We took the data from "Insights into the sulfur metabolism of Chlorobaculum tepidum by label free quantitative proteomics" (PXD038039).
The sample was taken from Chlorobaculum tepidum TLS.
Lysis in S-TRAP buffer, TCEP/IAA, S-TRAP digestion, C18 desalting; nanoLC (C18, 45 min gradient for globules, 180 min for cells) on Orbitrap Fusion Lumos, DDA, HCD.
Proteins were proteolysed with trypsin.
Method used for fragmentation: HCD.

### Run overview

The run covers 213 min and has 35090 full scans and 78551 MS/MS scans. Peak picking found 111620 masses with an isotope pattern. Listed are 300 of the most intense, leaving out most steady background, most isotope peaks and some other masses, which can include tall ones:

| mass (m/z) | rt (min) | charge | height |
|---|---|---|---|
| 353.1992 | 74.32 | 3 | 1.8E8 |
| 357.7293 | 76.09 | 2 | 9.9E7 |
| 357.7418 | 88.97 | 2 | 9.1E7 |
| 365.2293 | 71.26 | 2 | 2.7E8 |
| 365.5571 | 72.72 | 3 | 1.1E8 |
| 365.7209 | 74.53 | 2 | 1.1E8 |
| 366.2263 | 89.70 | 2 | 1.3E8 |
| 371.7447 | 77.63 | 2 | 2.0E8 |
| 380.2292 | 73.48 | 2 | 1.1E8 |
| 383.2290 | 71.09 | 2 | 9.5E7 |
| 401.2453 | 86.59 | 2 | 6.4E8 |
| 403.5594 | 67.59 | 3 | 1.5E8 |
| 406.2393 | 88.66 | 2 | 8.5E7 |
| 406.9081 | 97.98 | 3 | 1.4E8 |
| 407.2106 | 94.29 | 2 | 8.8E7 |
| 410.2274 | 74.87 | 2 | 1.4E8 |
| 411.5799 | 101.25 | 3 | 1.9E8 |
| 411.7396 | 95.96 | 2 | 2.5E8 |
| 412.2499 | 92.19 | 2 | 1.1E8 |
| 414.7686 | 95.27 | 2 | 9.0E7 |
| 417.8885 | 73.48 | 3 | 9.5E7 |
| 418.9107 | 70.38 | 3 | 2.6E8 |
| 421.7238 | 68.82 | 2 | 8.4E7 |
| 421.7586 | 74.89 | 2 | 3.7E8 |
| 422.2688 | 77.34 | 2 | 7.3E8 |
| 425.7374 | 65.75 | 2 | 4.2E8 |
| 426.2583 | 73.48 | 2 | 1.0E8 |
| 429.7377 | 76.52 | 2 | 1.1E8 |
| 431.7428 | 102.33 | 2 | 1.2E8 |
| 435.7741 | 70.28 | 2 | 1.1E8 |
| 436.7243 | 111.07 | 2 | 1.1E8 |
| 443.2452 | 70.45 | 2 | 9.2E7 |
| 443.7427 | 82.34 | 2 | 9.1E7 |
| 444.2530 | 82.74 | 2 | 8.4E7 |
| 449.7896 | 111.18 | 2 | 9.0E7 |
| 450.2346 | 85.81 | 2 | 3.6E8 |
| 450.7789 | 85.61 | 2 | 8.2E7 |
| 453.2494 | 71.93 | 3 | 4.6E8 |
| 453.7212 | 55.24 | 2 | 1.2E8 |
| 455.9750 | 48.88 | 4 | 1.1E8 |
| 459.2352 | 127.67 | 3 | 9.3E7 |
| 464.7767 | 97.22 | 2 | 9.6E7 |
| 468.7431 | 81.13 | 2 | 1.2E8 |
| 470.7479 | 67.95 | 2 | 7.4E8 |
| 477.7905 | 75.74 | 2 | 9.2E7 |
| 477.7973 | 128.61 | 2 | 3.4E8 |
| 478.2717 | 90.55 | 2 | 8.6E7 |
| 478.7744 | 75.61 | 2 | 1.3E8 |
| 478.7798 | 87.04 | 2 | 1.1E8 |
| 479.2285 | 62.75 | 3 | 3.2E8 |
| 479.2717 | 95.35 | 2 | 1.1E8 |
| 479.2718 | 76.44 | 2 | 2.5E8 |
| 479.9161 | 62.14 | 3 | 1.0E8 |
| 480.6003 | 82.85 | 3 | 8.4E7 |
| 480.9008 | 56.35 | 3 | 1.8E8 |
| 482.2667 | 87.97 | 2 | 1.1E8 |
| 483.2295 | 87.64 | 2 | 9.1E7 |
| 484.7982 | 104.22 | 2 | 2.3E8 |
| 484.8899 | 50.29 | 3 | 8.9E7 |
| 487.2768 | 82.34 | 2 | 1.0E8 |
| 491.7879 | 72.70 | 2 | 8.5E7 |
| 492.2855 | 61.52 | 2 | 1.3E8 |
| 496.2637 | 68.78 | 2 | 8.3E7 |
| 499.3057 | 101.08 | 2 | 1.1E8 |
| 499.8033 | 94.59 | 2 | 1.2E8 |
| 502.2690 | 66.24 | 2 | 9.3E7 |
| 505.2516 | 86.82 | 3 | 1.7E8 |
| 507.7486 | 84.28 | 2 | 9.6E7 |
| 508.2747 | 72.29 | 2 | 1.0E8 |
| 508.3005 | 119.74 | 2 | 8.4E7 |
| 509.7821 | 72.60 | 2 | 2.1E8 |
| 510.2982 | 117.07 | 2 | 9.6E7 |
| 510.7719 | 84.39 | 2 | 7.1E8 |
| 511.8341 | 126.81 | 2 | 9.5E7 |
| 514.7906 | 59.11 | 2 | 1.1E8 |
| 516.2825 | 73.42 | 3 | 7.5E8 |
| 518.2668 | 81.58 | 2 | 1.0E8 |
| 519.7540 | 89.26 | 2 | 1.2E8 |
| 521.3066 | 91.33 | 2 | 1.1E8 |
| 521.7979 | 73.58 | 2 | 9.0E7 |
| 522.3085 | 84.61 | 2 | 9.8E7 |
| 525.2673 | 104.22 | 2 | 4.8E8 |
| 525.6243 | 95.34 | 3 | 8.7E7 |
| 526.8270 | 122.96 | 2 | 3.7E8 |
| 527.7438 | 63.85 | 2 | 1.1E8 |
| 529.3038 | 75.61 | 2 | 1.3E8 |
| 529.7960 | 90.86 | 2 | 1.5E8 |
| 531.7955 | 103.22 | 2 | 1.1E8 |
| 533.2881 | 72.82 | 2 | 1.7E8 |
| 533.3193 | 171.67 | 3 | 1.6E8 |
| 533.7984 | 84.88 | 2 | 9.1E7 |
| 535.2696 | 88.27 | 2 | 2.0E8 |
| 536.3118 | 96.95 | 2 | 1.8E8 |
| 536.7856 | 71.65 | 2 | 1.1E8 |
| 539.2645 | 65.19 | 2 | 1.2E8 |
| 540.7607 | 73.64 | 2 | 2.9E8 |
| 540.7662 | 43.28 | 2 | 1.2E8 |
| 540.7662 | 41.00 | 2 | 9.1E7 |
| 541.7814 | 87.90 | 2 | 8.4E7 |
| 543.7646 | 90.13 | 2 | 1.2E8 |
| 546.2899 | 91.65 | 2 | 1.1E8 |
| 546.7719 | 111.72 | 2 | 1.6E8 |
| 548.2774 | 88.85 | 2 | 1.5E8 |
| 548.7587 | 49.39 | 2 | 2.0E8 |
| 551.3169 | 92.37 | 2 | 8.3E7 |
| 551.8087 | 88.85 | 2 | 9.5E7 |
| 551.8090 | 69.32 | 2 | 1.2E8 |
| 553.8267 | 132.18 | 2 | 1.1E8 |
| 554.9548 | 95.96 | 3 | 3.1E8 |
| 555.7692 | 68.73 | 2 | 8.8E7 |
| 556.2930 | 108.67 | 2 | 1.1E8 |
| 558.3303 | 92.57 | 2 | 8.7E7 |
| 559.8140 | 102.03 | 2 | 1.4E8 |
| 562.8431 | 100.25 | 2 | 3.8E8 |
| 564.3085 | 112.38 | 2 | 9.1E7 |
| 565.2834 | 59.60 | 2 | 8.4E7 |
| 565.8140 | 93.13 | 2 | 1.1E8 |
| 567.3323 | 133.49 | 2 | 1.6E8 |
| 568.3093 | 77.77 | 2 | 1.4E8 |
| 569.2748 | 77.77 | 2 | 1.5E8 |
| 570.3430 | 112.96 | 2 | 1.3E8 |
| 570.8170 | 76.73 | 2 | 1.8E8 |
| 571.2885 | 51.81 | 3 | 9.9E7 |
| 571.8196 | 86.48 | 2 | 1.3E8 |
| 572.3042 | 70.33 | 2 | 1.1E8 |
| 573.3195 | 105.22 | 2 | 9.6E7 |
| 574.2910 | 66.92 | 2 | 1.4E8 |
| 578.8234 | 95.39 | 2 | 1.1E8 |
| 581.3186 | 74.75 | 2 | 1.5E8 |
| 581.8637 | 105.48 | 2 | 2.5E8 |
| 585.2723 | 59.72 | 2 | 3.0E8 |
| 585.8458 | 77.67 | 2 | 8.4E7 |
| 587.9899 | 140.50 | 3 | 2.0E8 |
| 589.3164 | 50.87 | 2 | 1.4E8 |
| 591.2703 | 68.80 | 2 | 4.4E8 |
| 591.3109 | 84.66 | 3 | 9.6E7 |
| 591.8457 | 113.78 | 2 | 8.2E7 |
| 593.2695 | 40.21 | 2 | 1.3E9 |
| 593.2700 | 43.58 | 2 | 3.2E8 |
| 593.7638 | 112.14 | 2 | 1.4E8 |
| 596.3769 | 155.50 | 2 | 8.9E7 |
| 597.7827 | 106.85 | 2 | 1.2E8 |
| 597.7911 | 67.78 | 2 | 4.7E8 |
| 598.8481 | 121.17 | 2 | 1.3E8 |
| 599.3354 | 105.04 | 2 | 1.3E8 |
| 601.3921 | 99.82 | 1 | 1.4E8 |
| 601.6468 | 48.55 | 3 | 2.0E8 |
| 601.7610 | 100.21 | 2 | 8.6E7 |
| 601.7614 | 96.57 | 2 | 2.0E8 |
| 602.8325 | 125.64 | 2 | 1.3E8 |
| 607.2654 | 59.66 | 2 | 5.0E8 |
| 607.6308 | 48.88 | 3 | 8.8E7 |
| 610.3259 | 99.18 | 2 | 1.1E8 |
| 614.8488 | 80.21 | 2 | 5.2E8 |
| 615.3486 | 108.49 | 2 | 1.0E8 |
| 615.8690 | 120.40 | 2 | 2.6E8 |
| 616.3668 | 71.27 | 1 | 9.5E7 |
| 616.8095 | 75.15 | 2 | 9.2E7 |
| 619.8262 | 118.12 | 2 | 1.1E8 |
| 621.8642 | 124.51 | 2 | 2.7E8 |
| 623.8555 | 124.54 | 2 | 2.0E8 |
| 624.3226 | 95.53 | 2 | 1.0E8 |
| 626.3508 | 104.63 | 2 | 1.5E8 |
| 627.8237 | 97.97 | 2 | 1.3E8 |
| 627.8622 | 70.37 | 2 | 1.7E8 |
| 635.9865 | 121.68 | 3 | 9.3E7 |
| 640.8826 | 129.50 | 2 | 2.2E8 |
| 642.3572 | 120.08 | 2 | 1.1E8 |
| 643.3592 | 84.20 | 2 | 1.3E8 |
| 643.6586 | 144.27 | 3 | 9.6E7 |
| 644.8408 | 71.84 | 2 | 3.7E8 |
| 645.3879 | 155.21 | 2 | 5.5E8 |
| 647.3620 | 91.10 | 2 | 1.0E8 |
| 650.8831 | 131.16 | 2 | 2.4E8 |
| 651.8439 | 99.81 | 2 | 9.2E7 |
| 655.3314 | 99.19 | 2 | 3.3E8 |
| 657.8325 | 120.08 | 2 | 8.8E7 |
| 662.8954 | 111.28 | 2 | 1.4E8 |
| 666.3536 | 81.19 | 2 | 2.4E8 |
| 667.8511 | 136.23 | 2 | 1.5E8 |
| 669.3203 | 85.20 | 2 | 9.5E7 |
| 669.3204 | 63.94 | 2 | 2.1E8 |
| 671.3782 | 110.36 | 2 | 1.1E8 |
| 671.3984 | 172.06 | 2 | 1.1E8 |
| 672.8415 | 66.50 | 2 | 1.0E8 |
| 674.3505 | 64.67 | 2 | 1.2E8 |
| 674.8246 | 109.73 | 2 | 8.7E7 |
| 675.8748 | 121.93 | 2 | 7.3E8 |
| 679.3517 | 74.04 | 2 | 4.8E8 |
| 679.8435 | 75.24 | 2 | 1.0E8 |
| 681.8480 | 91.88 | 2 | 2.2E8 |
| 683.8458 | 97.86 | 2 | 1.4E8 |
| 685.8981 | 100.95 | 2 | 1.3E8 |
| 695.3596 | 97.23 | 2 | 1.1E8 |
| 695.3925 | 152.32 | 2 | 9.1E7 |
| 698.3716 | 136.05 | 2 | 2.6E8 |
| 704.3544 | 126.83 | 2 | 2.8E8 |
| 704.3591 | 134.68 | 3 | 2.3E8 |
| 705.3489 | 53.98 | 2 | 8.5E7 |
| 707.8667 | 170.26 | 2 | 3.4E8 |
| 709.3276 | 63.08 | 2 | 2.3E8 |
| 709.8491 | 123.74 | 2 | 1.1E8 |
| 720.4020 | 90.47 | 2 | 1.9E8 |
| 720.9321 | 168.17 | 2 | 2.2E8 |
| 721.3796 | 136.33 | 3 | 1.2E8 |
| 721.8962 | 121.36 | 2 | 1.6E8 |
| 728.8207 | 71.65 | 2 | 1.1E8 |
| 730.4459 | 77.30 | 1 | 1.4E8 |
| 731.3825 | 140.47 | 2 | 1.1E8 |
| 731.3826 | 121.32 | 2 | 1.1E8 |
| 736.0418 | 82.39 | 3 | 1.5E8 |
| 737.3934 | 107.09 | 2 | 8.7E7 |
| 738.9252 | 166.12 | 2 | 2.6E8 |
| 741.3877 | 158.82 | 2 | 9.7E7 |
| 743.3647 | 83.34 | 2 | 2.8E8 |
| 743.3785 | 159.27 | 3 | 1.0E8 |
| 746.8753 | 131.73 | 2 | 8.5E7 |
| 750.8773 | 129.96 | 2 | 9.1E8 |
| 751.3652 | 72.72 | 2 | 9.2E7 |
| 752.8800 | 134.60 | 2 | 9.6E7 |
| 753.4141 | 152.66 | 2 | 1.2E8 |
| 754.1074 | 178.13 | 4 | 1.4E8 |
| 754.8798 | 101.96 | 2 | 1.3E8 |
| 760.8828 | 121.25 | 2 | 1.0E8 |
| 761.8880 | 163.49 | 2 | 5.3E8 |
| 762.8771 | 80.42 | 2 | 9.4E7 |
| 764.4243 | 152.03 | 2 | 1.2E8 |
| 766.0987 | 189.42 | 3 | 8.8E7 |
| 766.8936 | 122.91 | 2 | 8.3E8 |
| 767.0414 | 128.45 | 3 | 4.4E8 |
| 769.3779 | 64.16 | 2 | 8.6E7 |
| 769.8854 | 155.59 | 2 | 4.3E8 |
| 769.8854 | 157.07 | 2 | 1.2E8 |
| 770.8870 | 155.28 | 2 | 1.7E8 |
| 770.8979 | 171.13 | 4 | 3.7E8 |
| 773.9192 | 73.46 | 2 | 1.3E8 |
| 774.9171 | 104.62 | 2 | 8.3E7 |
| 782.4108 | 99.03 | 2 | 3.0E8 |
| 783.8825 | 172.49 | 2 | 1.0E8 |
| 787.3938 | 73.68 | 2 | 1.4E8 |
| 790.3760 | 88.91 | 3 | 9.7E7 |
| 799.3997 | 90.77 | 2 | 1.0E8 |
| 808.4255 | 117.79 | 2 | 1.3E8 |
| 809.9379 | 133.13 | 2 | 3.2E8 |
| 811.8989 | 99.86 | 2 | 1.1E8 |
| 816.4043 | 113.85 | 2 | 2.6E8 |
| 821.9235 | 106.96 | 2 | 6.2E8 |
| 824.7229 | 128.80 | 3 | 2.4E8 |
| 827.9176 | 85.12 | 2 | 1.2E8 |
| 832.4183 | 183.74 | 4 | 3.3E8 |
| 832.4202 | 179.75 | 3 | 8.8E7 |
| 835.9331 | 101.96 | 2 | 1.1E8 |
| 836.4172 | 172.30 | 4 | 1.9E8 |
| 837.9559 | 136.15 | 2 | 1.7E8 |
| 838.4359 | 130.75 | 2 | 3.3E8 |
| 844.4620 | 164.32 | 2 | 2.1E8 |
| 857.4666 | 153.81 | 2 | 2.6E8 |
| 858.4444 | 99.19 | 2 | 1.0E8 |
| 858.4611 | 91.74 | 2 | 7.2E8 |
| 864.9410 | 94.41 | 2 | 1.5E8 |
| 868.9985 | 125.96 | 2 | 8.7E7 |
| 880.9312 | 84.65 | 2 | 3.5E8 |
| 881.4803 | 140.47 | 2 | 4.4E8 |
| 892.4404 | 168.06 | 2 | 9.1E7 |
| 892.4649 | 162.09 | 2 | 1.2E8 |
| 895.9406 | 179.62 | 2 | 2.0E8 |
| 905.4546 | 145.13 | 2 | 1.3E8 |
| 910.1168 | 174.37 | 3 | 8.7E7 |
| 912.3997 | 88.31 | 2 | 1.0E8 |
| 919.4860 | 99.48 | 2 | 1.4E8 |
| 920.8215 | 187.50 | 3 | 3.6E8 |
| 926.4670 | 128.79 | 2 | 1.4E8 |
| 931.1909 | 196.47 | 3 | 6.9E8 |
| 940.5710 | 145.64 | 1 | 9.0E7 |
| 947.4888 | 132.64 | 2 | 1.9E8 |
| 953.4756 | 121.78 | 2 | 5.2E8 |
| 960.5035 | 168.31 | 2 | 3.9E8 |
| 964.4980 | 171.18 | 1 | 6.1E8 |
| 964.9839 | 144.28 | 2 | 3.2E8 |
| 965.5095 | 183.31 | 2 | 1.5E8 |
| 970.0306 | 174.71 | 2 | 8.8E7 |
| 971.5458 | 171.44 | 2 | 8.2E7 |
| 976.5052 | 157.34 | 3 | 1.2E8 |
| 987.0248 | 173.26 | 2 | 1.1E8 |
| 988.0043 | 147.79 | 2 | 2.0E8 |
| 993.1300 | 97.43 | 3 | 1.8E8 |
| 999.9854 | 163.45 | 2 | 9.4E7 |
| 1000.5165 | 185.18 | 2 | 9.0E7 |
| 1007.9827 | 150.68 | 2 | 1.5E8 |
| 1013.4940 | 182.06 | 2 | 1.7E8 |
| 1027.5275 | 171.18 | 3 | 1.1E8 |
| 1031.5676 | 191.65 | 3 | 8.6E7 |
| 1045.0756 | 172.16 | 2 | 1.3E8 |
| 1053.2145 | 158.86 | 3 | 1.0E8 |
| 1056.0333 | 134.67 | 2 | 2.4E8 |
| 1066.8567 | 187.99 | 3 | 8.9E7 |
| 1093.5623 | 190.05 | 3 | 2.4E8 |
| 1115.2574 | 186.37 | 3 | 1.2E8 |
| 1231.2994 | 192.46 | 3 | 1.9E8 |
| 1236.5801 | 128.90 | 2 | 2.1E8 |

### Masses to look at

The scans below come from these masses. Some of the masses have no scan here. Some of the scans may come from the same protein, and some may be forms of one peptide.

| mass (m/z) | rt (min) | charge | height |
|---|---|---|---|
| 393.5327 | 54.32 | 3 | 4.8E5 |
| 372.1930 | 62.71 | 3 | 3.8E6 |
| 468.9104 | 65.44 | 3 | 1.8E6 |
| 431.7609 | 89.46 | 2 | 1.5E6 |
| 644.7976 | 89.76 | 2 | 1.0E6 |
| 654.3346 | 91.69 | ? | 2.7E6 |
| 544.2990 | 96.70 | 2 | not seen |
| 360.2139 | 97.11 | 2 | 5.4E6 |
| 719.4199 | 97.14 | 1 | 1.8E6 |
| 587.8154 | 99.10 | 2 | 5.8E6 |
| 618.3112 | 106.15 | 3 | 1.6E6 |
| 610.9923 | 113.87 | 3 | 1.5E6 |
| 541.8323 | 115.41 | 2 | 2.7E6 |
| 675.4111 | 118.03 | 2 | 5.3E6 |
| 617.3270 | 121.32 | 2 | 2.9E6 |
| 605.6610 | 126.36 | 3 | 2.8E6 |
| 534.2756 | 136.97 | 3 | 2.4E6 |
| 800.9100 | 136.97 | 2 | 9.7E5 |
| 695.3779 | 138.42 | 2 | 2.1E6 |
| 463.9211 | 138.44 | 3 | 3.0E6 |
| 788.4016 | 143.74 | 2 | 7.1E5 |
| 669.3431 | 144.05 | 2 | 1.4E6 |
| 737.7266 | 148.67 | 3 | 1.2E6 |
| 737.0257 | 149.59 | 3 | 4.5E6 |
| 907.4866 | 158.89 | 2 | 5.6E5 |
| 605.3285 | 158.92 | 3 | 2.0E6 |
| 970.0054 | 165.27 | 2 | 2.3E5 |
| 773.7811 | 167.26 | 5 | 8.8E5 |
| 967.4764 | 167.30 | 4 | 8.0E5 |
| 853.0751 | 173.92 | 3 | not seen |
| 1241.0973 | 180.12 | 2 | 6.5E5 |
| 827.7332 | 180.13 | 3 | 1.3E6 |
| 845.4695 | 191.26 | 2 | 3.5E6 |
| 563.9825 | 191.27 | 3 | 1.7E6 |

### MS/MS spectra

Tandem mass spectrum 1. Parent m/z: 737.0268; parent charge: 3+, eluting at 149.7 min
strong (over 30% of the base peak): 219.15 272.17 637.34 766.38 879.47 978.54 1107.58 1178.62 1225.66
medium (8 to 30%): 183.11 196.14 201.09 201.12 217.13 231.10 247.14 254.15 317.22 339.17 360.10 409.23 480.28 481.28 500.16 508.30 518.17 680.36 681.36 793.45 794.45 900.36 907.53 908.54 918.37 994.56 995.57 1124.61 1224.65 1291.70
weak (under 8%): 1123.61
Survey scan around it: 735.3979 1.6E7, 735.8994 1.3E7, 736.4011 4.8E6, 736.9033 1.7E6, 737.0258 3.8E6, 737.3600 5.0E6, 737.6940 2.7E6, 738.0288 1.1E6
Best candidate: LSAEGTDDEIAEVIEEVHPR (confidence 0.99)
Source protein: Uncharacterized protein (CT0681, Q8KEK7)
Ions assigned:
1178.62	y10
879.47	y7
766.38	y6
1107.58	y9
978.54	y8
272.17	y2
637.34	y5
183.11	b2-H2O
409.23	y3
1291.70	y11
254.15	b3-H2O
508.30	y4
201.09	int. AE
201.12	b2
918.37	b9
900.36	b9-H2O
360.10	int. DDE

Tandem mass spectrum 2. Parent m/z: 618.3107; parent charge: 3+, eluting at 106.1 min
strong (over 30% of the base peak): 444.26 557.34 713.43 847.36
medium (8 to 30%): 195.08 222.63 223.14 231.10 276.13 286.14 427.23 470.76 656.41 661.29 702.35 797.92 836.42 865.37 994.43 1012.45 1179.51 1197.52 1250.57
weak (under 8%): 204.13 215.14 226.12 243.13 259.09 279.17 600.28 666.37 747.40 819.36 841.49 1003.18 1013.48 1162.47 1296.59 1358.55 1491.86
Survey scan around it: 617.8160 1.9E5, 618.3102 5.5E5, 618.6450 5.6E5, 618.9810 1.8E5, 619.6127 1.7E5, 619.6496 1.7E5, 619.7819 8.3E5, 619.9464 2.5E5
Best candidate: EETYRGEFQGVLPTAR (confidence 0.99)
Source protein: Uncharacterized protein (CT0681, Q8KEK7)
Ions assigned:
444.26	y4
713.43	y7
557.34	y5
847.36	b7-H2O
797.92	y14 2+
1179.51	b10-H2O
1197.52	b10
656.41	y6
994.43	b8-H2O
222.63	y4 2+
427.23	y4-NH3
276.13	int. FQ
661.29	b5-H2O
231.10	a2
865.37	b7
747.40	y13 2+
279.17	y5 2+
259.09	b2
1296.59	b11
841.49	y8

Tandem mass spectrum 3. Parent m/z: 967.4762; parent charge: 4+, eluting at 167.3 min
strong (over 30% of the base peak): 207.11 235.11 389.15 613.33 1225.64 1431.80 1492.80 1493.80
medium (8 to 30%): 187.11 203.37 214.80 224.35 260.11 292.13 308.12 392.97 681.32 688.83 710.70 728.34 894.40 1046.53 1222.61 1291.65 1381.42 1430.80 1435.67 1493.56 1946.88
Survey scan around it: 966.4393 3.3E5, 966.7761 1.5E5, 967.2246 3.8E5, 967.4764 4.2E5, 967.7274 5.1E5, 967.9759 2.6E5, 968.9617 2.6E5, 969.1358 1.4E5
Best candidate: SFGYSVIENMVGHGIGSELHEEPAVPNYGRPHTGVK as its M+2 isotope (confidence 0.60)
Source protein: Methionine aminopeptidase (map, Q8KAJ2), if the peptide is right
Ions assigned:
1225.64	y11
207.11	a2
1493.80	y14 isotope
1492.80	y14
613.33	y11 2+
235.11	b2
292.13	b3
710.70	y19 3+
1222.61	y23 2+
187.11	int. SV
308.12	int. GYS

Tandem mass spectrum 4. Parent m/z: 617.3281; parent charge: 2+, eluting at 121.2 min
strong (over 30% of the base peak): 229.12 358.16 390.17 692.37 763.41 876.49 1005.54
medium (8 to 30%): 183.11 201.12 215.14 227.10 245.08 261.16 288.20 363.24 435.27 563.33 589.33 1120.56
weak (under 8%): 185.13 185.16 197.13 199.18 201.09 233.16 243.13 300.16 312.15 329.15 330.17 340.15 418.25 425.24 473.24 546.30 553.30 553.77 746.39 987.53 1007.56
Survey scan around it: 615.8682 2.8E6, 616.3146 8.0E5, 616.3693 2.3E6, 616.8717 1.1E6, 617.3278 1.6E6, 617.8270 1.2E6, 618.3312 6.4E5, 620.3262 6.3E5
Best candidate: LDELAEQFIR (confidence 0.99)
Source protein: Methionine aminopeptidase (map, Q8KAJ2)
Ions assigned:
763.41	y6
229.12	b2
692.37	y5
358.16	b3
876.49	y7
1005.54	y8
563.33	y4
1120.56	y9
201.12	a2
245.08	int. DE
435.27	y3
215.14	int. EL-CO
288.20	y2
261.16	int. FI
233.16	int. FI-CO
987.53	y8-H2O
243.13	int. EL
330.17	a3
340.15	b3-H2O
546.30	y4-NH3
329.15	int. AEQ
201.09	int. AE
185.13	int. LA
418.25	y3-NH3
746.39	y6-NH3

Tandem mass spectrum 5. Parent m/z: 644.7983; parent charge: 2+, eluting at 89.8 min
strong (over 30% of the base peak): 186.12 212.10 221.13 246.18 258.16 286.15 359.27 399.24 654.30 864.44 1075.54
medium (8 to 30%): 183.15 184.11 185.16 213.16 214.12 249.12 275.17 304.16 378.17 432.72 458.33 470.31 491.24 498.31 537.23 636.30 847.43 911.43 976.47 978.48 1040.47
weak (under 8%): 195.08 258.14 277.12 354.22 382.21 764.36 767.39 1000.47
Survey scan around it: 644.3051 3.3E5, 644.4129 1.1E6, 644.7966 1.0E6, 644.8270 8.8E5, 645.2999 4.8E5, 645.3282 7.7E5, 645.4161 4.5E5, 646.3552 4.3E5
Best candidate: TFEFQVM[+15.9949]DQK (confidence 0.99)
Source protein: Uncharacterized protein (CT0681, Q8KEK7)
Ions assigned:
221.13	a2
249.12	b2
537.23	y4
847.43	y7-CH4SO
636.30	y5
1040.47	y8
275.17	y2
976.47	y8-CH4SO
911.43	y7
378.17	b3
258.14	y2-NH3
764.36	y6
Apparently also in the isolation window: NVPNPIYMQGR (2+), giving b2 214.12, y4 491.24, y5 654.30, y6 767.39, y7 864.44, y8 978.48, y9 1075.54

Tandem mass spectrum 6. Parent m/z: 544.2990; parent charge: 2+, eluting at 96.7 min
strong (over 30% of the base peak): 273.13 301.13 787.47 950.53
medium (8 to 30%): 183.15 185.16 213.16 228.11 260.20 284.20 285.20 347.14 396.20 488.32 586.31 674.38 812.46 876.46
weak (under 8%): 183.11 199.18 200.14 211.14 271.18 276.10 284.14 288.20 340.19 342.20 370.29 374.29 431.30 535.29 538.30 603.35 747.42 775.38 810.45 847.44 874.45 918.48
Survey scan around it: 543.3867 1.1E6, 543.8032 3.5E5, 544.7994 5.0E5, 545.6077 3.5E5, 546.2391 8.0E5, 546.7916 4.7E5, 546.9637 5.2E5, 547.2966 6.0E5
Best candidate: HYLADTVLR (confidence 0.99)
Source protein: L-aspartate oxidase (nadB, Q8KEX1)
Ions assigned:
787.47	y7
950.53	y8
273.13	a2
301.13	b2
488.32	y4
674.38	y6
396.20	b3-H2O
586.31	y5-NH3
185.16	int. VL-CO
213.16	int. VL
535.29	precursor-H2O 2+
603.35	y5
288.20	y2
271.18	y2-NH3
Apparently also in the isolation window: M[+15.9949]QAIPGVAATHYISR (3+), giving b2 276.10, b3 347.14, y4 538.30, y7 847.44, y8 918.48

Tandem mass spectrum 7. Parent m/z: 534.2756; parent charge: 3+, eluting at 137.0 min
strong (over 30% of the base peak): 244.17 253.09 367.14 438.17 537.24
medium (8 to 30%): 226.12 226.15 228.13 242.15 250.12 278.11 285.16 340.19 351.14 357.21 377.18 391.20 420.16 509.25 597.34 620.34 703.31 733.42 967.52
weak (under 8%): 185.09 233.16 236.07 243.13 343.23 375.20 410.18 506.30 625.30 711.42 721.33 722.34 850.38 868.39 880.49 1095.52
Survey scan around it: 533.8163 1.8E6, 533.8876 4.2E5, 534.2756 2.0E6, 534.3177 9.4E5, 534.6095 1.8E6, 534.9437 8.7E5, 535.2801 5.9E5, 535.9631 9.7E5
Best candidate: DHNAVPSFLNYVPK (confidence 0.99)
Source protein: Methionine aminopeptidase (map, Q8KAJ2)
Ions assigned:
438.17	b4
244.17	y2
537.24	b5
253.09	b2
367.14	b3
509.25	a5
620.34	y5
733.42	y6
391.20	int. LNY
226.15	y2-H2O
228.13	int. LN
420.16	b4-H2O
278.11	int. NY
250.12	int. NY-CO
285.16	int. NAV
703.31	b7-H2O
967.52	y8
377.18	int. NYV
721.33	b7
343.23	y3
185.09	int. PS
880.49	y7
506.30	y4
375.20	int. FLN
850.38	b8-H2O
410.18	a4
868.39	b8
1095.52	b10

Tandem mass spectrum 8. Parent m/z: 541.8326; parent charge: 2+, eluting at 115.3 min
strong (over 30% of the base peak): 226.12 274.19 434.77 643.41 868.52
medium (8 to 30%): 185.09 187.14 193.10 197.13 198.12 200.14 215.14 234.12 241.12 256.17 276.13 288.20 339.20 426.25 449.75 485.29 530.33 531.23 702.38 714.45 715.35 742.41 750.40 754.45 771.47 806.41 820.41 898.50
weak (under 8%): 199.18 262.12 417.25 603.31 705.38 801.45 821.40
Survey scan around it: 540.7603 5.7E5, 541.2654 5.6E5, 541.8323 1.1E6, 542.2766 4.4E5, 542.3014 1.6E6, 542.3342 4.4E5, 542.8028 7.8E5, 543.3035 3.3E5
Best candidate: ITPQIIELR (confidence 0.99)
Source protein: L-aspartate oxidase (nadB, Q8KEX1)
Ions assigned:
868.52	y7
434.77	y7 2+
643.41	y5
226.12	int. PQ
530.33	y4
771.47	y6
288.20	y2
187.14	a2
215.14	b2
426.25	y7-NH3 2+
339.20	int. PQI
197.13	b2-H2O
198.12	int. PQ-CO
754.45	y6-NH3
485.29	y8 2+
417.25	y3

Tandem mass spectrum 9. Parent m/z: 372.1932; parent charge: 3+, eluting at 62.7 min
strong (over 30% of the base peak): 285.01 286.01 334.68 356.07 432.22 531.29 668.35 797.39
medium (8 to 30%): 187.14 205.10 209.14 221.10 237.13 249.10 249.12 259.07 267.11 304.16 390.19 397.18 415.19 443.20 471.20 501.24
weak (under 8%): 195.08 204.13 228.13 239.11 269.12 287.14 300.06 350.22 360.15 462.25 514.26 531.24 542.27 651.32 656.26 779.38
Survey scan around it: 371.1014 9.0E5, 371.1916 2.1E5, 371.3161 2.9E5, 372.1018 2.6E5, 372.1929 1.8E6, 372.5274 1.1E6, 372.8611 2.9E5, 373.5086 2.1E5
Best candidate: IGFEHVQER (confidence 0.99)
Source protein: Transcriptional regulator, ArsR family (CT0812, Q8KE78)
Ions assigned:
531.29	y4
668.35	y5
432.22	y3
334.68	y5 2+
797.39	y6
249.10	int. EH-H2O
237.13	int. HV
267.11	int. EH
205.10	int. GF
209.14	int. HV-CO
304.16	y2
390.19	y6-H2O 2+
415.19	y3-NH3
471.20	int. GFEH
501.24	y8 2+
779.38	y6-H2O
287.14	y2-NH3
239.11	int. EH-CO
514.26	y4-NH3
651.32	y5-NH3
228.13	int. VQ

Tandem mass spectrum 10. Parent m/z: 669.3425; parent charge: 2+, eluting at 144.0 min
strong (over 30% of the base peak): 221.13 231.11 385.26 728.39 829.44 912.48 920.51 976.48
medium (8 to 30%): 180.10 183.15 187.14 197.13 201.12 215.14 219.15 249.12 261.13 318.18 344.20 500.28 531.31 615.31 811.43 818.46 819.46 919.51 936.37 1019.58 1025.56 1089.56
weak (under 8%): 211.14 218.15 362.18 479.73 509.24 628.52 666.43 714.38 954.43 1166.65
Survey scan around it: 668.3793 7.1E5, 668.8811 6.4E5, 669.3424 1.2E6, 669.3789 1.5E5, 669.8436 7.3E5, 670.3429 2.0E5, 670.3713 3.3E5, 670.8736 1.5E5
Best candidate: FTLM[+15.9949]TLDDLRP (confidence 0.99)
Source protein: Uncharacterized protein (CT0681, Q8KEK7)
Ions assigned:
829.44	y7
385.26	y3
912.48	y8-CH4SO
231.11	b2-H2O
976.48	y8
728.39	y6
221.13	a2
1025.56	y9-CH4SO
615.31	y5
344.20	b3-H2O
249.12	b2
187.14	int. TL-CO
1089.56	y9
500.28	y4
811.43	y7-H2O
261.13	int. LM[+15.9949]
215.14	int. TL
197.13	int. TL-H2O
479.73	y8-H2O 2+
362.18	int. TLM[+15.9949]
509.24	b4
Apparently also in the isolation window: GLFVTSSIAEIAK (2+), giving y2 218.15, b3 318.18, y5 531.31, y8 818.46, y9 919.51

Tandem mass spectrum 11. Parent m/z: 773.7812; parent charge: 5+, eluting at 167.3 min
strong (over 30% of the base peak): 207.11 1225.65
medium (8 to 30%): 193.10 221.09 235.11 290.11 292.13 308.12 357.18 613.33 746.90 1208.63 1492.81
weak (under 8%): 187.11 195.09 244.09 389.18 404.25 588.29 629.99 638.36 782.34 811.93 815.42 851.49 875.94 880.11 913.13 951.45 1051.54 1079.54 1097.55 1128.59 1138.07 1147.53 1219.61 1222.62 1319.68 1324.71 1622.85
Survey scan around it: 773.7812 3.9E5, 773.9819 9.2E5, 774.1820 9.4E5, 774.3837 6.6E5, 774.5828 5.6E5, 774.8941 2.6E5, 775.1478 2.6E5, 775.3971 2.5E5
Best candidate: SFGYSVIENMVGHGIGSELHEEPAVPNYGRPHTGVK (confidence 0.90)
Source protein: Methionine aminopeptidase (map, Q8KAJ2)
Ions assigned:
207.11	a2
1225.65	y11
235.11	b2
292.13	b3
1492.81	y14
613.33	y11 2+
193.10	int. GY-CO
308.12	int. GYS
290.11	int. GYS-H2O
746.90	y14 2+
221.09	int. GY
1208.63	y11-NH3
357.18	int. IEN
187.11	int. SV
1222.62	y23 2+
880.11	y25 3+
851.49	y8
815.42	y23 3+
1128.59	y10
1324.71	y12
913.13	y26 3+
638.36	y6
244.09	int. EN
588.29	int. PNYGR
875.94	y16 2+
629.99	y17 3+
195.09	int. GH
404.25	y4

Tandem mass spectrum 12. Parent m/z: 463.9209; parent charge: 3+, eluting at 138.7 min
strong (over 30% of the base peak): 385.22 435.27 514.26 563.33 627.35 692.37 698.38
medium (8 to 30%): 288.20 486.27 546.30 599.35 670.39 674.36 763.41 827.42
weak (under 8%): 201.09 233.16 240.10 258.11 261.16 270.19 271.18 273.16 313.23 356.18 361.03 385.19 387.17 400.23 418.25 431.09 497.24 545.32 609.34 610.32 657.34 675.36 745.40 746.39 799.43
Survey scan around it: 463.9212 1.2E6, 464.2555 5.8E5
Compared with scan 4, the neutral mass is about 156.10 Da heavier. The peaks in common include scan 4's y2, y3, y4, y5 and y6. Shifted by that mass: scan 4's b2 to 385.22 (b3 here), b3 to 514.26 (b4 here).
Best candidate: RLDELAEQFIR (confidence 0.99)
Source protein: Methionine aminopeptidase (map, Q8KAJ2)
Ions assigned:
514.26	b4
627.35	b5
563.33	y4
692.37	y5
698.38	b6
385.22	b3
435.27	y3
670.39	a6
763.41	y6
486.27	a4
599.35	a5
288.20	y2
546.30	y4-NH3
674.36	y5-H2O
827.42	b7
240.10	int. EQ-H2O
201.09	int. AE
233.16	int. FI-CO
271.18	y2-NH3
799.43	a7
258.11	int. EQ
745.40	y6-H2O
261.16	int. FI
545.32	y4-H2O
497.24	b4-NH3
418.25	y3-NH3
610.32	b5-NH3
270.19	b2
609.34	b5-H2O

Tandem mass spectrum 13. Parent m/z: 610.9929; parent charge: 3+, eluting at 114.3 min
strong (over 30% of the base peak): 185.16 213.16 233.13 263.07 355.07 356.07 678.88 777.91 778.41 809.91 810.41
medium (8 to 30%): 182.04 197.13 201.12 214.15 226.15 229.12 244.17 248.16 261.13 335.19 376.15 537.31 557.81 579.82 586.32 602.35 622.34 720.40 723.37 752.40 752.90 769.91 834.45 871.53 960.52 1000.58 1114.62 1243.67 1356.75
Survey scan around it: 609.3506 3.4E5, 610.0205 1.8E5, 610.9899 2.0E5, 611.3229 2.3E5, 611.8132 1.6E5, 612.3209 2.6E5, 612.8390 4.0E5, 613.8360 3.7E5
Best candidate: VLDM[+15.9949]LENEIRPGISTK (confidence 0.99)
Source protein: Methionine aminopeptidase (map, Q8KAJ2)
Ions assigned:
185.16	a2
810.41	y14 2+ isotope
809.91	y14 2+
778.41	y14-CH4SO 2+ isotope
777.91	y14-CH4SO 2+
678.88	y12 2+
213.16	b2
1114.62	y10
752.90	y13 2+ isotope
622.34	y11 2+
1243.67	y11
335.19	y3
720.40	y13-CH4SO 2+
752.40	y13 2+
1356.75	y12
602.35	y6
376.15	int. LDM[+15.9949]
871.53	y8
557.81	y10 2+
248.16	y2
1000.58	y9

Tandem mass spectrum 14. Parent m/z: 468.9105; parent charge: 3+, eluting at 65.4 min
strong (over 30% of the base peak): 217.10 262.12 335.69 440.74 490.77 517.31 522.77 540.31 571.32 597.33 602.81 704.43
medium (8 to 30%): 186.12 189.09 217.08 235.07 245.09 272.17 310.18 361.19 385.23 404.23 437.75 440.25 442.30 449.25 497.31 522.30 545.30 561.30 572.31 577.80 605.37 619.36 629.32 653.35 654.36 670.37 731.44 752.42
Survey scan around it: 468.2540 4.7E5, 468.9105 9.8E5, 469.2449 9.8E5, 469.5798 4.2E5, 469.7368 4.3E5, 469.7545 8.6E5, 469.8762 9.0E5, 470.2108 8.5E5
Best candidate: FNVM[+15.9949]QVGQGRPR (confidence 0.99)
Source protein: Uncharacterized protein (CT0681, Q8KEK7)
Ions assigned:
490.77	y9-CH4SO 2+
540.31	y10-CH4SO 2+
262.12	b2
597.33	y11-CH4SO 2+
522.77	y9 2+
335.69	y6 2+
440.74	y8-NH3 2+
572.31	y10 2+
449.25	y8 2+
670.37	y6
752.42	y7-NH3
385.23	y7 2+
272.17	y2
653.35	y6-NH3
245.09	b2-NH3
629.32	y11 2+
361.19	b3

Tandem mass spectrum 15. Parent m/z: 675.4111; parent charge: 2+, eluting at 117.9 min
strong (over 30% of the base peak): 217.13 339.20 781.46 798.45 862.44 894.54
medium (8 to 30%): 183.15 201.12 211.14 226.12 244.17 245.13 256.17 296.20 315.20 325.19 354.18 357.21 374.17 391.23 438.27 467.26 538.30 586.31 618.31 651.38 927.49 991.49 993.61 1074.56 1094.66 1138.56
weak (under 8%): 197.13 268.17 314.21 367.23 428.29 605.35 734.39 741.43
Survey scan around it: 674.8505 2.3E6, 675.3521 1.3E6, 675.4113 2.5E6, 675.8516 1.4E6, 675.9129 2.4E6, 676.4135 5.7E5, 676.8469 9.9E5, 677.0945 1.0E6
Best candidate: AALTVLPQQIAPK (confidence 0.99)
Source protein: Uncharacterized protein (CT0681, Q8KEK7)
Ions assigned:
781.46	y7
894.54	y8
339.20	b4-H2O
438.27	b5-H2O
538.30	int. PQQIA
467.26	int. LPQQ
993.61	y9
354.18	int. PQQ
1094.66	y10
256.17	b3
244.17	y2
357.21	b4
226.12	int. PQ
201.12	int. TV
391.23	y7 2+
315.20	y3
296.20	int. LTV-H2O
428.29	y4
314.21	int. LTV
Apparently also in the isolation window: LPFEGAEIM[+15.9949]VAR (2+), giving b2 211.14, y5 605.35, y6 734.39, y8 862.44, y9 991.49, y10 1138.56

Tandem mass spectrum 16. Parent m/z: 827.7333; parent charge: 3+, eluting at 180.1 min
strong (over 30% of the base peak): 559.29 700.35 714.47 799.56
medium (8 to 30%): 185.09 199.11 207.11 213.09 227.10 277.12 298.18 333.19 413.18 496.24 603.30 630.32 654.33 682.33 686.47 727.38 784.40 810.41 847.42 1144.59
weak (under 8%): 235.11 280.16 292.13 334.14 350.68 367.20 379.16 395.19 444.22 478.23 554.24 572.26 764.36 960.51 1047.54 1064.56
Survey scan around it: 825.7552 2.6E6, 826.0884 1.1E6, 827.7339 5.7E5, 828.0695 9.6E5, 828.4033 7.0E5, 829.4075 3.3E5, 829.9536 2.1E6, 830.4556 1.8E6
Best candidate: SFGFEFELPAPDPSLFPPETEK (confidence 0.90)
Source protein: Uncharacterized protein (CT0681, Q8KEK7)
Ions assigned:
700.35	y6
847.42	y7
603.30	y5
810.41	y15-H2O 2+
1144.59	y10
298.18	int. PSL
207.11	a2
350.68	y6 2+
1047.54	y9
334.14	int. GFE
960.51	y8
280.16	int. PSL-H2O
478.23	int. PAPDP
235.11	b2
292.13	b3
554.24	int. PPETE

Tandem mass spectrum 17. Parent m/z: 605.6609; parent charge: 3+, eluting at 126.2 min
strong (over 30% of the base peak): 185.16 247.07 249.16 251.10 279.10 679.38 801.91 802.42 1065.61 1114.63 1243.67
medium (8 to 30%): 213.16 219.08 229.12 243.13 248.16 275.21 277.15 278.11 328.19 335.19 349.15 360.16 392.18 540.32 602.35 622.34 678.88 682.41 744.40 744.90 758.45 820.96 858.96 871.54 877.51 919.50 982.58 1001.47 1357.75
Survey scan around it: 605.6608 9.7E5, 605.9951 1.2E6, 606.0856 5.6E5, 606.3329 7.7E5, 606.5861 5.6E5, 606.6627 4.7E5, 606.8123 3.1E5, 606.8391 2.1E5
Relative to scan 13, the neutral mass is about 16.00 Da lighter. The peaks in common include scan 13's y2, y3, y6, y8, y10, y11, y11 2+ and y12 2+. Shifted by that mass, divided by the ion's charge: that scan's y13 2+ to 744.40, y14 2+ to 801.91.
Best candidate: VLDMLENEIRPGISTK (confidence 0.99)
Source protein: Methionine aminopeptidase (map, Q8KAJ2)
Ions assigned:
185.16	a2
802.42	y14 2+ isotope
247.07	int. DM
801.91	y14 2+
1114.63	y10
1243.67	y11
679.38	y12 2+ isotope
602.35	y6
678.88	y12 2+
213.16	b2
219.08	int. DM-CO
982.58	y9-H2O
871.54	y8
328.19	b3
622.34	y11 2+
335.19	y3
758.45	y7
360.16	int. LDM
744.40	y13 2+
229.12	int. LD
248.16	y2
243.13	int. LE

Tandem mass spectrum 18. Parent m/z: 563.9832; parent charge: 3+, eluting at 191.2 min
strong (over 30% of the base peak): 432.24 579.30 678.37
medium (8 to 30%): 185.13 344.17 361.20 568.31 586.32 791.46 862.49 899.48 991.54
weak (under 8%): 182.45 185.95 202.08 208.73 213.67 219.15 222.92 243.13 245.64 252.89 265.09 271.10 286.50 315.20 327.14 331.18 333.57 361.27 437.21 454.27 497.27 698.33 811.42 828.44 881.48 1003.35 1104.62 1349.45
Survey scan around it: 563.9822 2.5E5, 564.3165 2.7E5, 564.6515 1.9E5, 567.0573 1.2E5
Best candidate: LASNSLLEALVFAWR (confidence 0.99)
Source protein: L-aspartate oxidase (nadB, Q8KEX1)
Ions assigned:
579.30	y4
678.37	y5
432.24	y3
791.46	y6
862.49	y7
361.20	y2
899.48	b9
991.54	y8
568.31	b6-H2O
344.17	y2-NH3
185.13	b2
586.32	b6
243.13	int. LE
881.48	b9-H2O
811.42	b8-NH3
1104.62	y9
828.44	b8
202.08	int. SN
331.18	y5-NH3 2+

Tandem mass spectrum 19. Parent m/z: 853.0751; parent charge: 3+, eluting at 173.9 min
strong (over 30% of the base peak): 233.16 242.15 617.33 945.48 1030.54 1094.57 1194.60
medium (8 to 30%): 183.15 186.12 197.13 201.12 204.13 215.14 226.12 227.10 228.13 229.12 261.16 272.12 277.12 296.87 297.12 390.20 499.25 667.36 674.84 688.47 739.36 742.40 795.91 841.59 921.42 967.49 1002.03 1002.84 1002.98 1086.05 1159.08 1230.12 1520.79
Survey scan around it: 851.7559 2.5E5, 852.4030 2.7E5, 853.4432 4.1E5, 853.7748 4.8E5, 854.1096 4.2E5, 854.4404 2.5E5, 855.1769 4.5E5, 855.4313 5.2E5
Best candidate: unknown

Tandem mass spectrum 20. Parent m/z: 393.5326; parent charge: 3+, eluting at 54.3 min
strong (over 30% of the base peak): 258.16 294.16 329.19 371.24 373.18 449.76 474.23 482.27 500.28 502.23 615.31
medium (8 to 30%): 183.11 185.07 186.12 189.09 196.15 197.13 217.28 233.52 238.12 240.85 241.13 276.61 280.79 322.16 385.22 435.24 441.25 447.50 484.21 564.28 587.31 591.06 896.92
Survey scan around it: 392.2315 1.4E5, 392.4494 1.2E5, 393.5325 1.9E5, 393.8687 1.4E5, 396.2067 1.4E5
Best candidate: SEREIELM[+15.9949]R (confidence 0.99)
Source protein: Methionine aminopeptidase (map, Q8KAJ2)
Ions assigned:
371.24	y3-CH4SO
500.28	y4-CH4SO
502.23	b4
474.23	a4
258.16	y2-CH4SO
373.18	b3
615.31	b5
435.24	y3
587.31	a5
322.16	y2
189.09	a2
564.28	y4
484.21	b4-H2O

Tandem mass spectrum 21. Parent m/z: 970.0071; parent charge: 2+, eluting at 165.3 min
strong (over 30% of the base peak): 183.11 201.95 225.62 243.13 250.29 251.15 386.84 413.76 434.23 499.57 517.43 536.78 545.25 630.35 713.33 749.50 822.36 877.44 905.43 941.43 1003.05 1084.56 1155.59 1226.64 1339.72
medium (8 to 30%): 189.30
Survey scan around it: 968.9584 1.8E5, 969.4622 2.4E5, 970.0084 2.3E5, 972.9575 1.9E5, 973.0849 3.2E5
Best candidate: ELEDLLAAIPEDNVIER (confidence 0.90)
Source protein: Uncharacterized protein (CT0681, Q8KEK7)
Ions assigned:
1226.64	y11
1339.72	y12
630.35	y5
1084.56	y9
243.13	b2
1155.59	y10

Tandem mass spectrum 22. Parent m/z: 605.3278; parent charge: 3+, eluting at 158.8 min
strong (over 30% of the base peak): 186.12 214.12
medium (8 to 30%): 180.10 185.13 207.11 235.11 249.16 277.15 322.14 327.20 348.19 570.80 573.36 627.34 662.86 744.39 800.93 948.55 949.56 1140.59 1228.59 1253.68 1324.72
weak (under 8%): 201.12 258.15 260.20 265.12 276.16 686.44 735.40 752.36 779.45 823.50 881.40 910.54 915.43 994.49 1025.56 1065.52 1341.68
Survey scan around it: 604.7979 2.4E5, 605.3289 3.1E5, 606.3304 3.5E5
Best candidate: NVLYALDDSHIAELIK (confidence 0.99)
Source protein: Transcriptional regulator, ArsR family (CT0812, Q8KE78)
Ions assigned:
186.12	a2
214.12	b2
249.16	int. LY-CO
1140.59	y10
277.15	int. LY
327.20	b3
1253.68	y11
348.19	int. LYA
627.34	y11 2+
207.11	int. YA-CO
662.86	y12 2+
570.80	y10 2+
573.36	y5
235.11	int. YA
744.39	y13 2+
800.93	y14 2+
185.13	int. AL
1324.72	y12
260.20	y2
686.44	y6
910.54	y8
823.50	y7
1025.56	y9

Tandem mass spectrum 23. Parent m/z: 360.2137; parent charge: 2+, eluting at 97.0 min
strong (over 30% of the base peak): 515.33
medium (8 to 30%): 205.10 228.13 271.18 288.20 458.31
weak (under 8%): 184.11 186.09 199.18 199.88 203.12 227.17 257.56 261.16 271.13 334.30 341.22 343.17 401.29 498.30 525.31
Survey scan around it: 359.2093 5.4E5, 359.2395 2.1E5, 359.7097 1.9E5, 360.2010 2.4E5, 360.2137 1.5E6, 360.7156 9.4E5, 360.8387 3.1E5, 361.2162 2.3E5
Best candidate: GFGGILR (confidence 0.99)
Source protein: L-aspartate oxidase (nadB, Q8KEX1)
Ions assigned:
515.33	y5
271.18	y2-NH3
228.13	int. GGI
288.20	y2
458.31	y4
205.10	b2
401.29	y3
498.30	y5-NH3
341.22	int. GGIL
199.18	int. IL-CO
227.17	int. IL

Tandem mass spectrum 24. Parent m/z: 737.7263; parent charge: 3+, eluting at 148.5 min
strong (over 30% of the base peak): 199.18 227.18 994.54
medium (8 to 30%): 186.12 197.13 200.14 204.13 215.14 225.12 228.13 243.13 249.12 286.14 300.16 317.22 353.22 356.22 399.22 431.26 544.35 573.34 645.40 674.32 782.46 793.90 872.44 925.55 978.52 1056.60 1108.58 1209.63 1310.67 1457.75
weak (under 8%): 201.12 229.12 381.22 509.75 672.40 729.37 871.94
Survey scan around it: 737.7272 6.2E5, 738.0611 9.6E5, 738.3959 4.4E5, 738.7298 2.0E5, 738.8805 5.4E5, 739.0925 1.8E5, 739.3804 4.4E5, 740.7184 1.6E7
Best candidate: LIELGVEFTTNPDHTLNLGK (confidence 0.99)
Source protein: L-aspartate oxidase (nadB, Q8KEX1)
Ions assigned:
199.18	a2
227.18	b2
994.54	y9
356.22	b3
215.14	int. TL
1108.58	y10
243.13	int. IE
228.13	int. LN
782.46	y7
1209.63	y11
286.14	int. GVE
204.13	y2
1310.67	y12
300.16	int. ELG
197.13	int. TL-H2O
793.90	y14 2+
186.12	y2-H2O
225.12	int. IE-H2O
544.35	y5
317.22	y3
431.26	y4
1457.75	y13
249.12	int. FT
399.22	int. ELGV
645.40	y6
200.14	int. LN-CO
229.12	int. VE
729.37	y13 2+
201.12	int. VE-CO
871.94	y16 2+

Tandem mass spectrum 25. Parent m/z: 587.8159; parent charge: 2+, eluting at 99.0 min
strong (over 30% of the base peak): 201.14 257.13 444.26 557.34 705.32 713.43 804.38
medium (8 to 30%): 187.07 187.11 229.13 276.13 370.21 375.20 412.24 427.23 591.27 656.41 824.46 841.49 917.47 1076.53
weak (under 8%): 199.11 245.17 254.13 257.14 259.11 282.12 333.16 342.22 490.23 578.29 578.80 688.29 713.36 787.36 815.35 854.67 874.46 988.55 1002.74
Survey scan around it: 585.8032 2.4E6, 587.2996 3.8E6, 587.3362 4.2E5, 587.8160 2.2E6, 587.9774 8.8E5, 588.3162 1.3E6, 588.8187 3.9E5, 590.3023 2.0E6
Against scan 2, the neutral mass is about 678.29 Da lighter. Recurring here: that scan's y4, y5, y6, y7 and y8. Shifted by that mass: that scan's b7 to 187.07 (b2 here).
Best candidate: GEFQGVLPTAR (confidence 0.99)
Source protein: Uncharacterized protein (CT0681, Q8KEK7)
Ions assigned:
713.43	y7
444.26	y4
557.34	y5
841.49	y8
187.07	b2
824.46	y8-NH3
656.41	y6
412.24	y8-H2O 2+
427.23	y4-NH3
988.55	y9
333.16	int. FQG
713.36	b7-H2O

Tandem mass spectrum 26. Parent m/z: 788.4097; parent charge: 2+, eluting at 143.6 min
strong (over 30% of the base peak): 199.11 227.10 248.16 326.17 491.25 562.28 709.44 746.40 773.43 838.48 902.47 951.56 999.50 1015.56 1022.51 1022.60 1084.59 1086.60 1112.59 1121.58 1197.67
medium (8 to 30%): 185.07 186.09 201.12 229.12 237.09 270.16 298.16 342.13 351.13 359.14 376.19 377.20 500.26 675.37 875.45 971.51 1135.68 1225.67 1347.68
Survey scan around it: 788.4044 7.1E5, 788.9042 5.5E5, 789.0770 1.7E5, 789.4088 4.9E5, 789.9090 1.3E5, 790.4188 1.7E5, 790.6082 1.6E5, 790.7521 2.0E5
Best candidate: SGMTLAIEPM[+15.9949]IALGR (confidence 0.90)
Source protein: Methionine aminopeptidase (map, Q8KAJ2)
Ions assigned:
709.44	y7-CH4SO
951.56	y9-CH4SO
838.48	y8-CH4SO
1022.60	y10-CH4SO
902.47	y8
773.43	y7
1086.60	y10
1015.56	y9
1135.68	y11-CH4SO
359.14	b4-H2O
Apparently also in the isolation window: LDPEVFEAIANETK (2+), giving b2 229.12, y2 248.16, b3 326.17, y3 377.20, y4 491.25, y5 562.28, y6 675.37, y7 746.40, y8 875.45, y9 1022.51, y10 1121.58, y12 1347.68

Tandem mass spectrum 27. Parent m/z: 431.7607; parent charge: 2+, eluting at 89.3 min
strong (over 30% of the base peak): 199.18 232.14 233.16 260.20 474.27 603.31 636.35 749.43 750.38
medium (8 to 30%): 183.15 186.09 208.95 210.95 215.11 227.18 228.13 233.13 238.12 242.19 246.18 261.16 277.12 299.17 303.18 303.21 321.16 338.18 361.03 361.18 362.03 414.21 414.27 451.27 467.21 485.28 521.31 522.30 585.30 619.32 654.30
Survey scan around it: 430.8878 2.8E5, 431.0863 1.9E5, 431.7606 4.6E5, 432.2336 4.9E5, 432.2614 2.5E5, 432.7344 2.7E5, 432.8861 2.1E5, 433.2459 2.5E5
Best candidate: ILNALYR (confidence 0.99)
Source protein: Transcriptional regulator, ArsR family (CT0812, Q8KE78)
Ions assigned:
636.35	y5
199.18	a2
749.43	y6
522.30	y4
299.17	int. LNA
619.32	y5-NH3
321.16	y2-NH3
451.27	y3
227.18	b2
338.18	y2
Apparently also in the isolation window: LFEIEGR (2+), giving y2 232.14, b2 261.16, y3 361.18, y4 474.27, y5 603.31, y6 750.38

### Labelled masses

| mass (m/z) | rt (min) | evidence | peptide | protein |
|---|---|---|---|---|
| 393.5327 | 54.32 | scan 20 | SEREIELM[+15.9949]R | map |
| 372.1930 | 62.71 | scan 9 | IGFEHVQER | Transcriptional regulator, ArsR family (Q8KE78) |
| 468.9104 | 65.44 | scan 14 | FNVM[+15.9949]QVGQGRPR | Uncharacterized protein (Q8KEK7) |
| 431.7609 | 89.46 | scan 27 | ILNALYR | Transcriptional regulator, ArsR family (Q8KE78) |
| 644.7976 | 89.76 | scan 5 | TFEFQVM[+15.9949]DQK | Uncharacterized protein (Q8KEK7) |
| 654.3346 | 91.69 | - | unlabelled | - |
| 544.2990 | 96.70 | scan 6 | HYLADTVLR | nadB |
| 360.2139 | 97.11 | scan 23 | GFGGILR | nadB |
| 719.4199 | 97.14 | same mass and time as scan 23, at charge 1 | GFGGILR | nadB |
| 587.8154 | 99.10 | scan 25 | GEFQGVLPTAR | Uncharacterized protein (Q8KEK7) |
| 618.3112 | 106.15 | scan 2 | EETYRGEFQGVLPTAR | Uncharacterized protein (Q8KEK7) |
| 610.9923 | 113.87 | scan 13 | VLDM[+15.9949]LENEIRPGISTK | map |
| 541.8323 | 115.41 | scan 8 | ITPQIIELR | nadB |
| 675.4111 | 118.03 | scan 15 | AALTVLPQQIAPK | Uncharacterized protein (Q8KEK7) |
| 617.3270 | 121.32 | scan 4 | LDELAEQFIR | map |
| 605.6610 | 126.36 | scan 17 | VLDMLENEIRPGISTK | map |
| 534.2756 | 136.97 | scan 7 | DHNAVPSFLNYVPK | map |
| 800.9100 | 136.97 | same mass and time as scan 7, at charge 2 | DHNAVPSFLNYVPK | map |
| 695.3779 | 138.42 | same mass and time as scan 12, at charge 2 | RLDELAEQFIR | map |
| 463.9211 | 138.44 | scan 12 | RLDELAEQFIR | map |
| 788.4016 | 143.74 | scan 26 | SGMTLAIEPM[+15.9949]IALGR | map |
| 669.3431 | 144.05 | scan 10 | FTLM[+15.9949]TLDDLRP | Uncharacterized protein (Q8KEK7) |
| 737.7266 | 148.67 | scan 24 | LIELGVEFTTNPDHTLNLGK | nadB |
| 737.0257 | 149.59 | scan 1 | LSAEGTDDEIAEVIEEVHPR | Uncharacterized protein (Q8KEK7) |
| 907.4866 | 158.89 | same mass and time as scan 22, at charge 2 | NVLYALDDSHIAELIK | Transcriptional regulator, ArsR family (Q8KE78) |
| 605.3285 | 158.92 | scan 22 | NVLYALDDSHIAELIK | Transcriptional regulator, ArsR family (Q8KE78) |
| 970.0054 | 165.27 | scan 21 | ELEDLLAAIPEDNVIER | Uncharacterized protein (Q8KEK7) |
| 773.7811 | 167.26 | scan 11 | SFGYSVIENMVGHGIGSELHEEPAVPNYGRPHTGVK | map |
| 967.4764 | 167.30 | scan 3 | SFGYSVIENMVGHGIGSELHEEPAVPNYGRPHTGVK as its M+2 isotope (uncertain) | map, if the peptide is right |
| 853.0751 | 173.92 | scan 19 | unlabelled | - |
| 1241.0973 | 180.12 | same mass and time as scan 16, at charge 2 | SFGFEFELPAPDPSLFPPETEK | Uncharacterized protein (Q8KEK7) |
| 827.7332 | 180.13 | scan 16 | SFGFEFELPAPDPSLFPPETEK | Uncharacterized protein (Q8KEK7) |
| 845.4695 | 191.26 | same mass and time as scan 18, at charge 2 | LASNSLLEALVFAWR | nadB |
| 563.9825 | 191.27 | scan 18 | LASNSLLEALVFAWR | nadB |

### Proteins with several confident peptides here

- Scans 1, 2, 5, 10, 14, 15, 16, 21 and 25: 9 peptides of Uncharacterized protein (CT0681, Q8KEK7). These scans cover residues 39-55, 67-79, 145-166, 180-199, 251-276 and 306-328 of its 328 residues.
- Scans 4, 7, 11, 12, 13, 17, 20 and 26: 7 peptides of Methionine aminopeptidase (map, Q8KAJ2). These scans cover residues 6-14, 23-63, 165-200 and 203-217 of its 257 residues. Scan 3 may belong here too.
- Scans 6, 8, 18, 23 and 24: 5 peptides of L-aspartate oxidase (nadB, Q8KEX1). These scans cover residues 95-114, 259-265, 382-396, 478-486 and 521-529 of its 531 residues.
- Scans 9, 22 and 27: 3 peptides of Transcriptional regulator, ArsR family (CT0812, Q8KE78). These scans cover residues 53-59 and 99-123 of its 123 residues.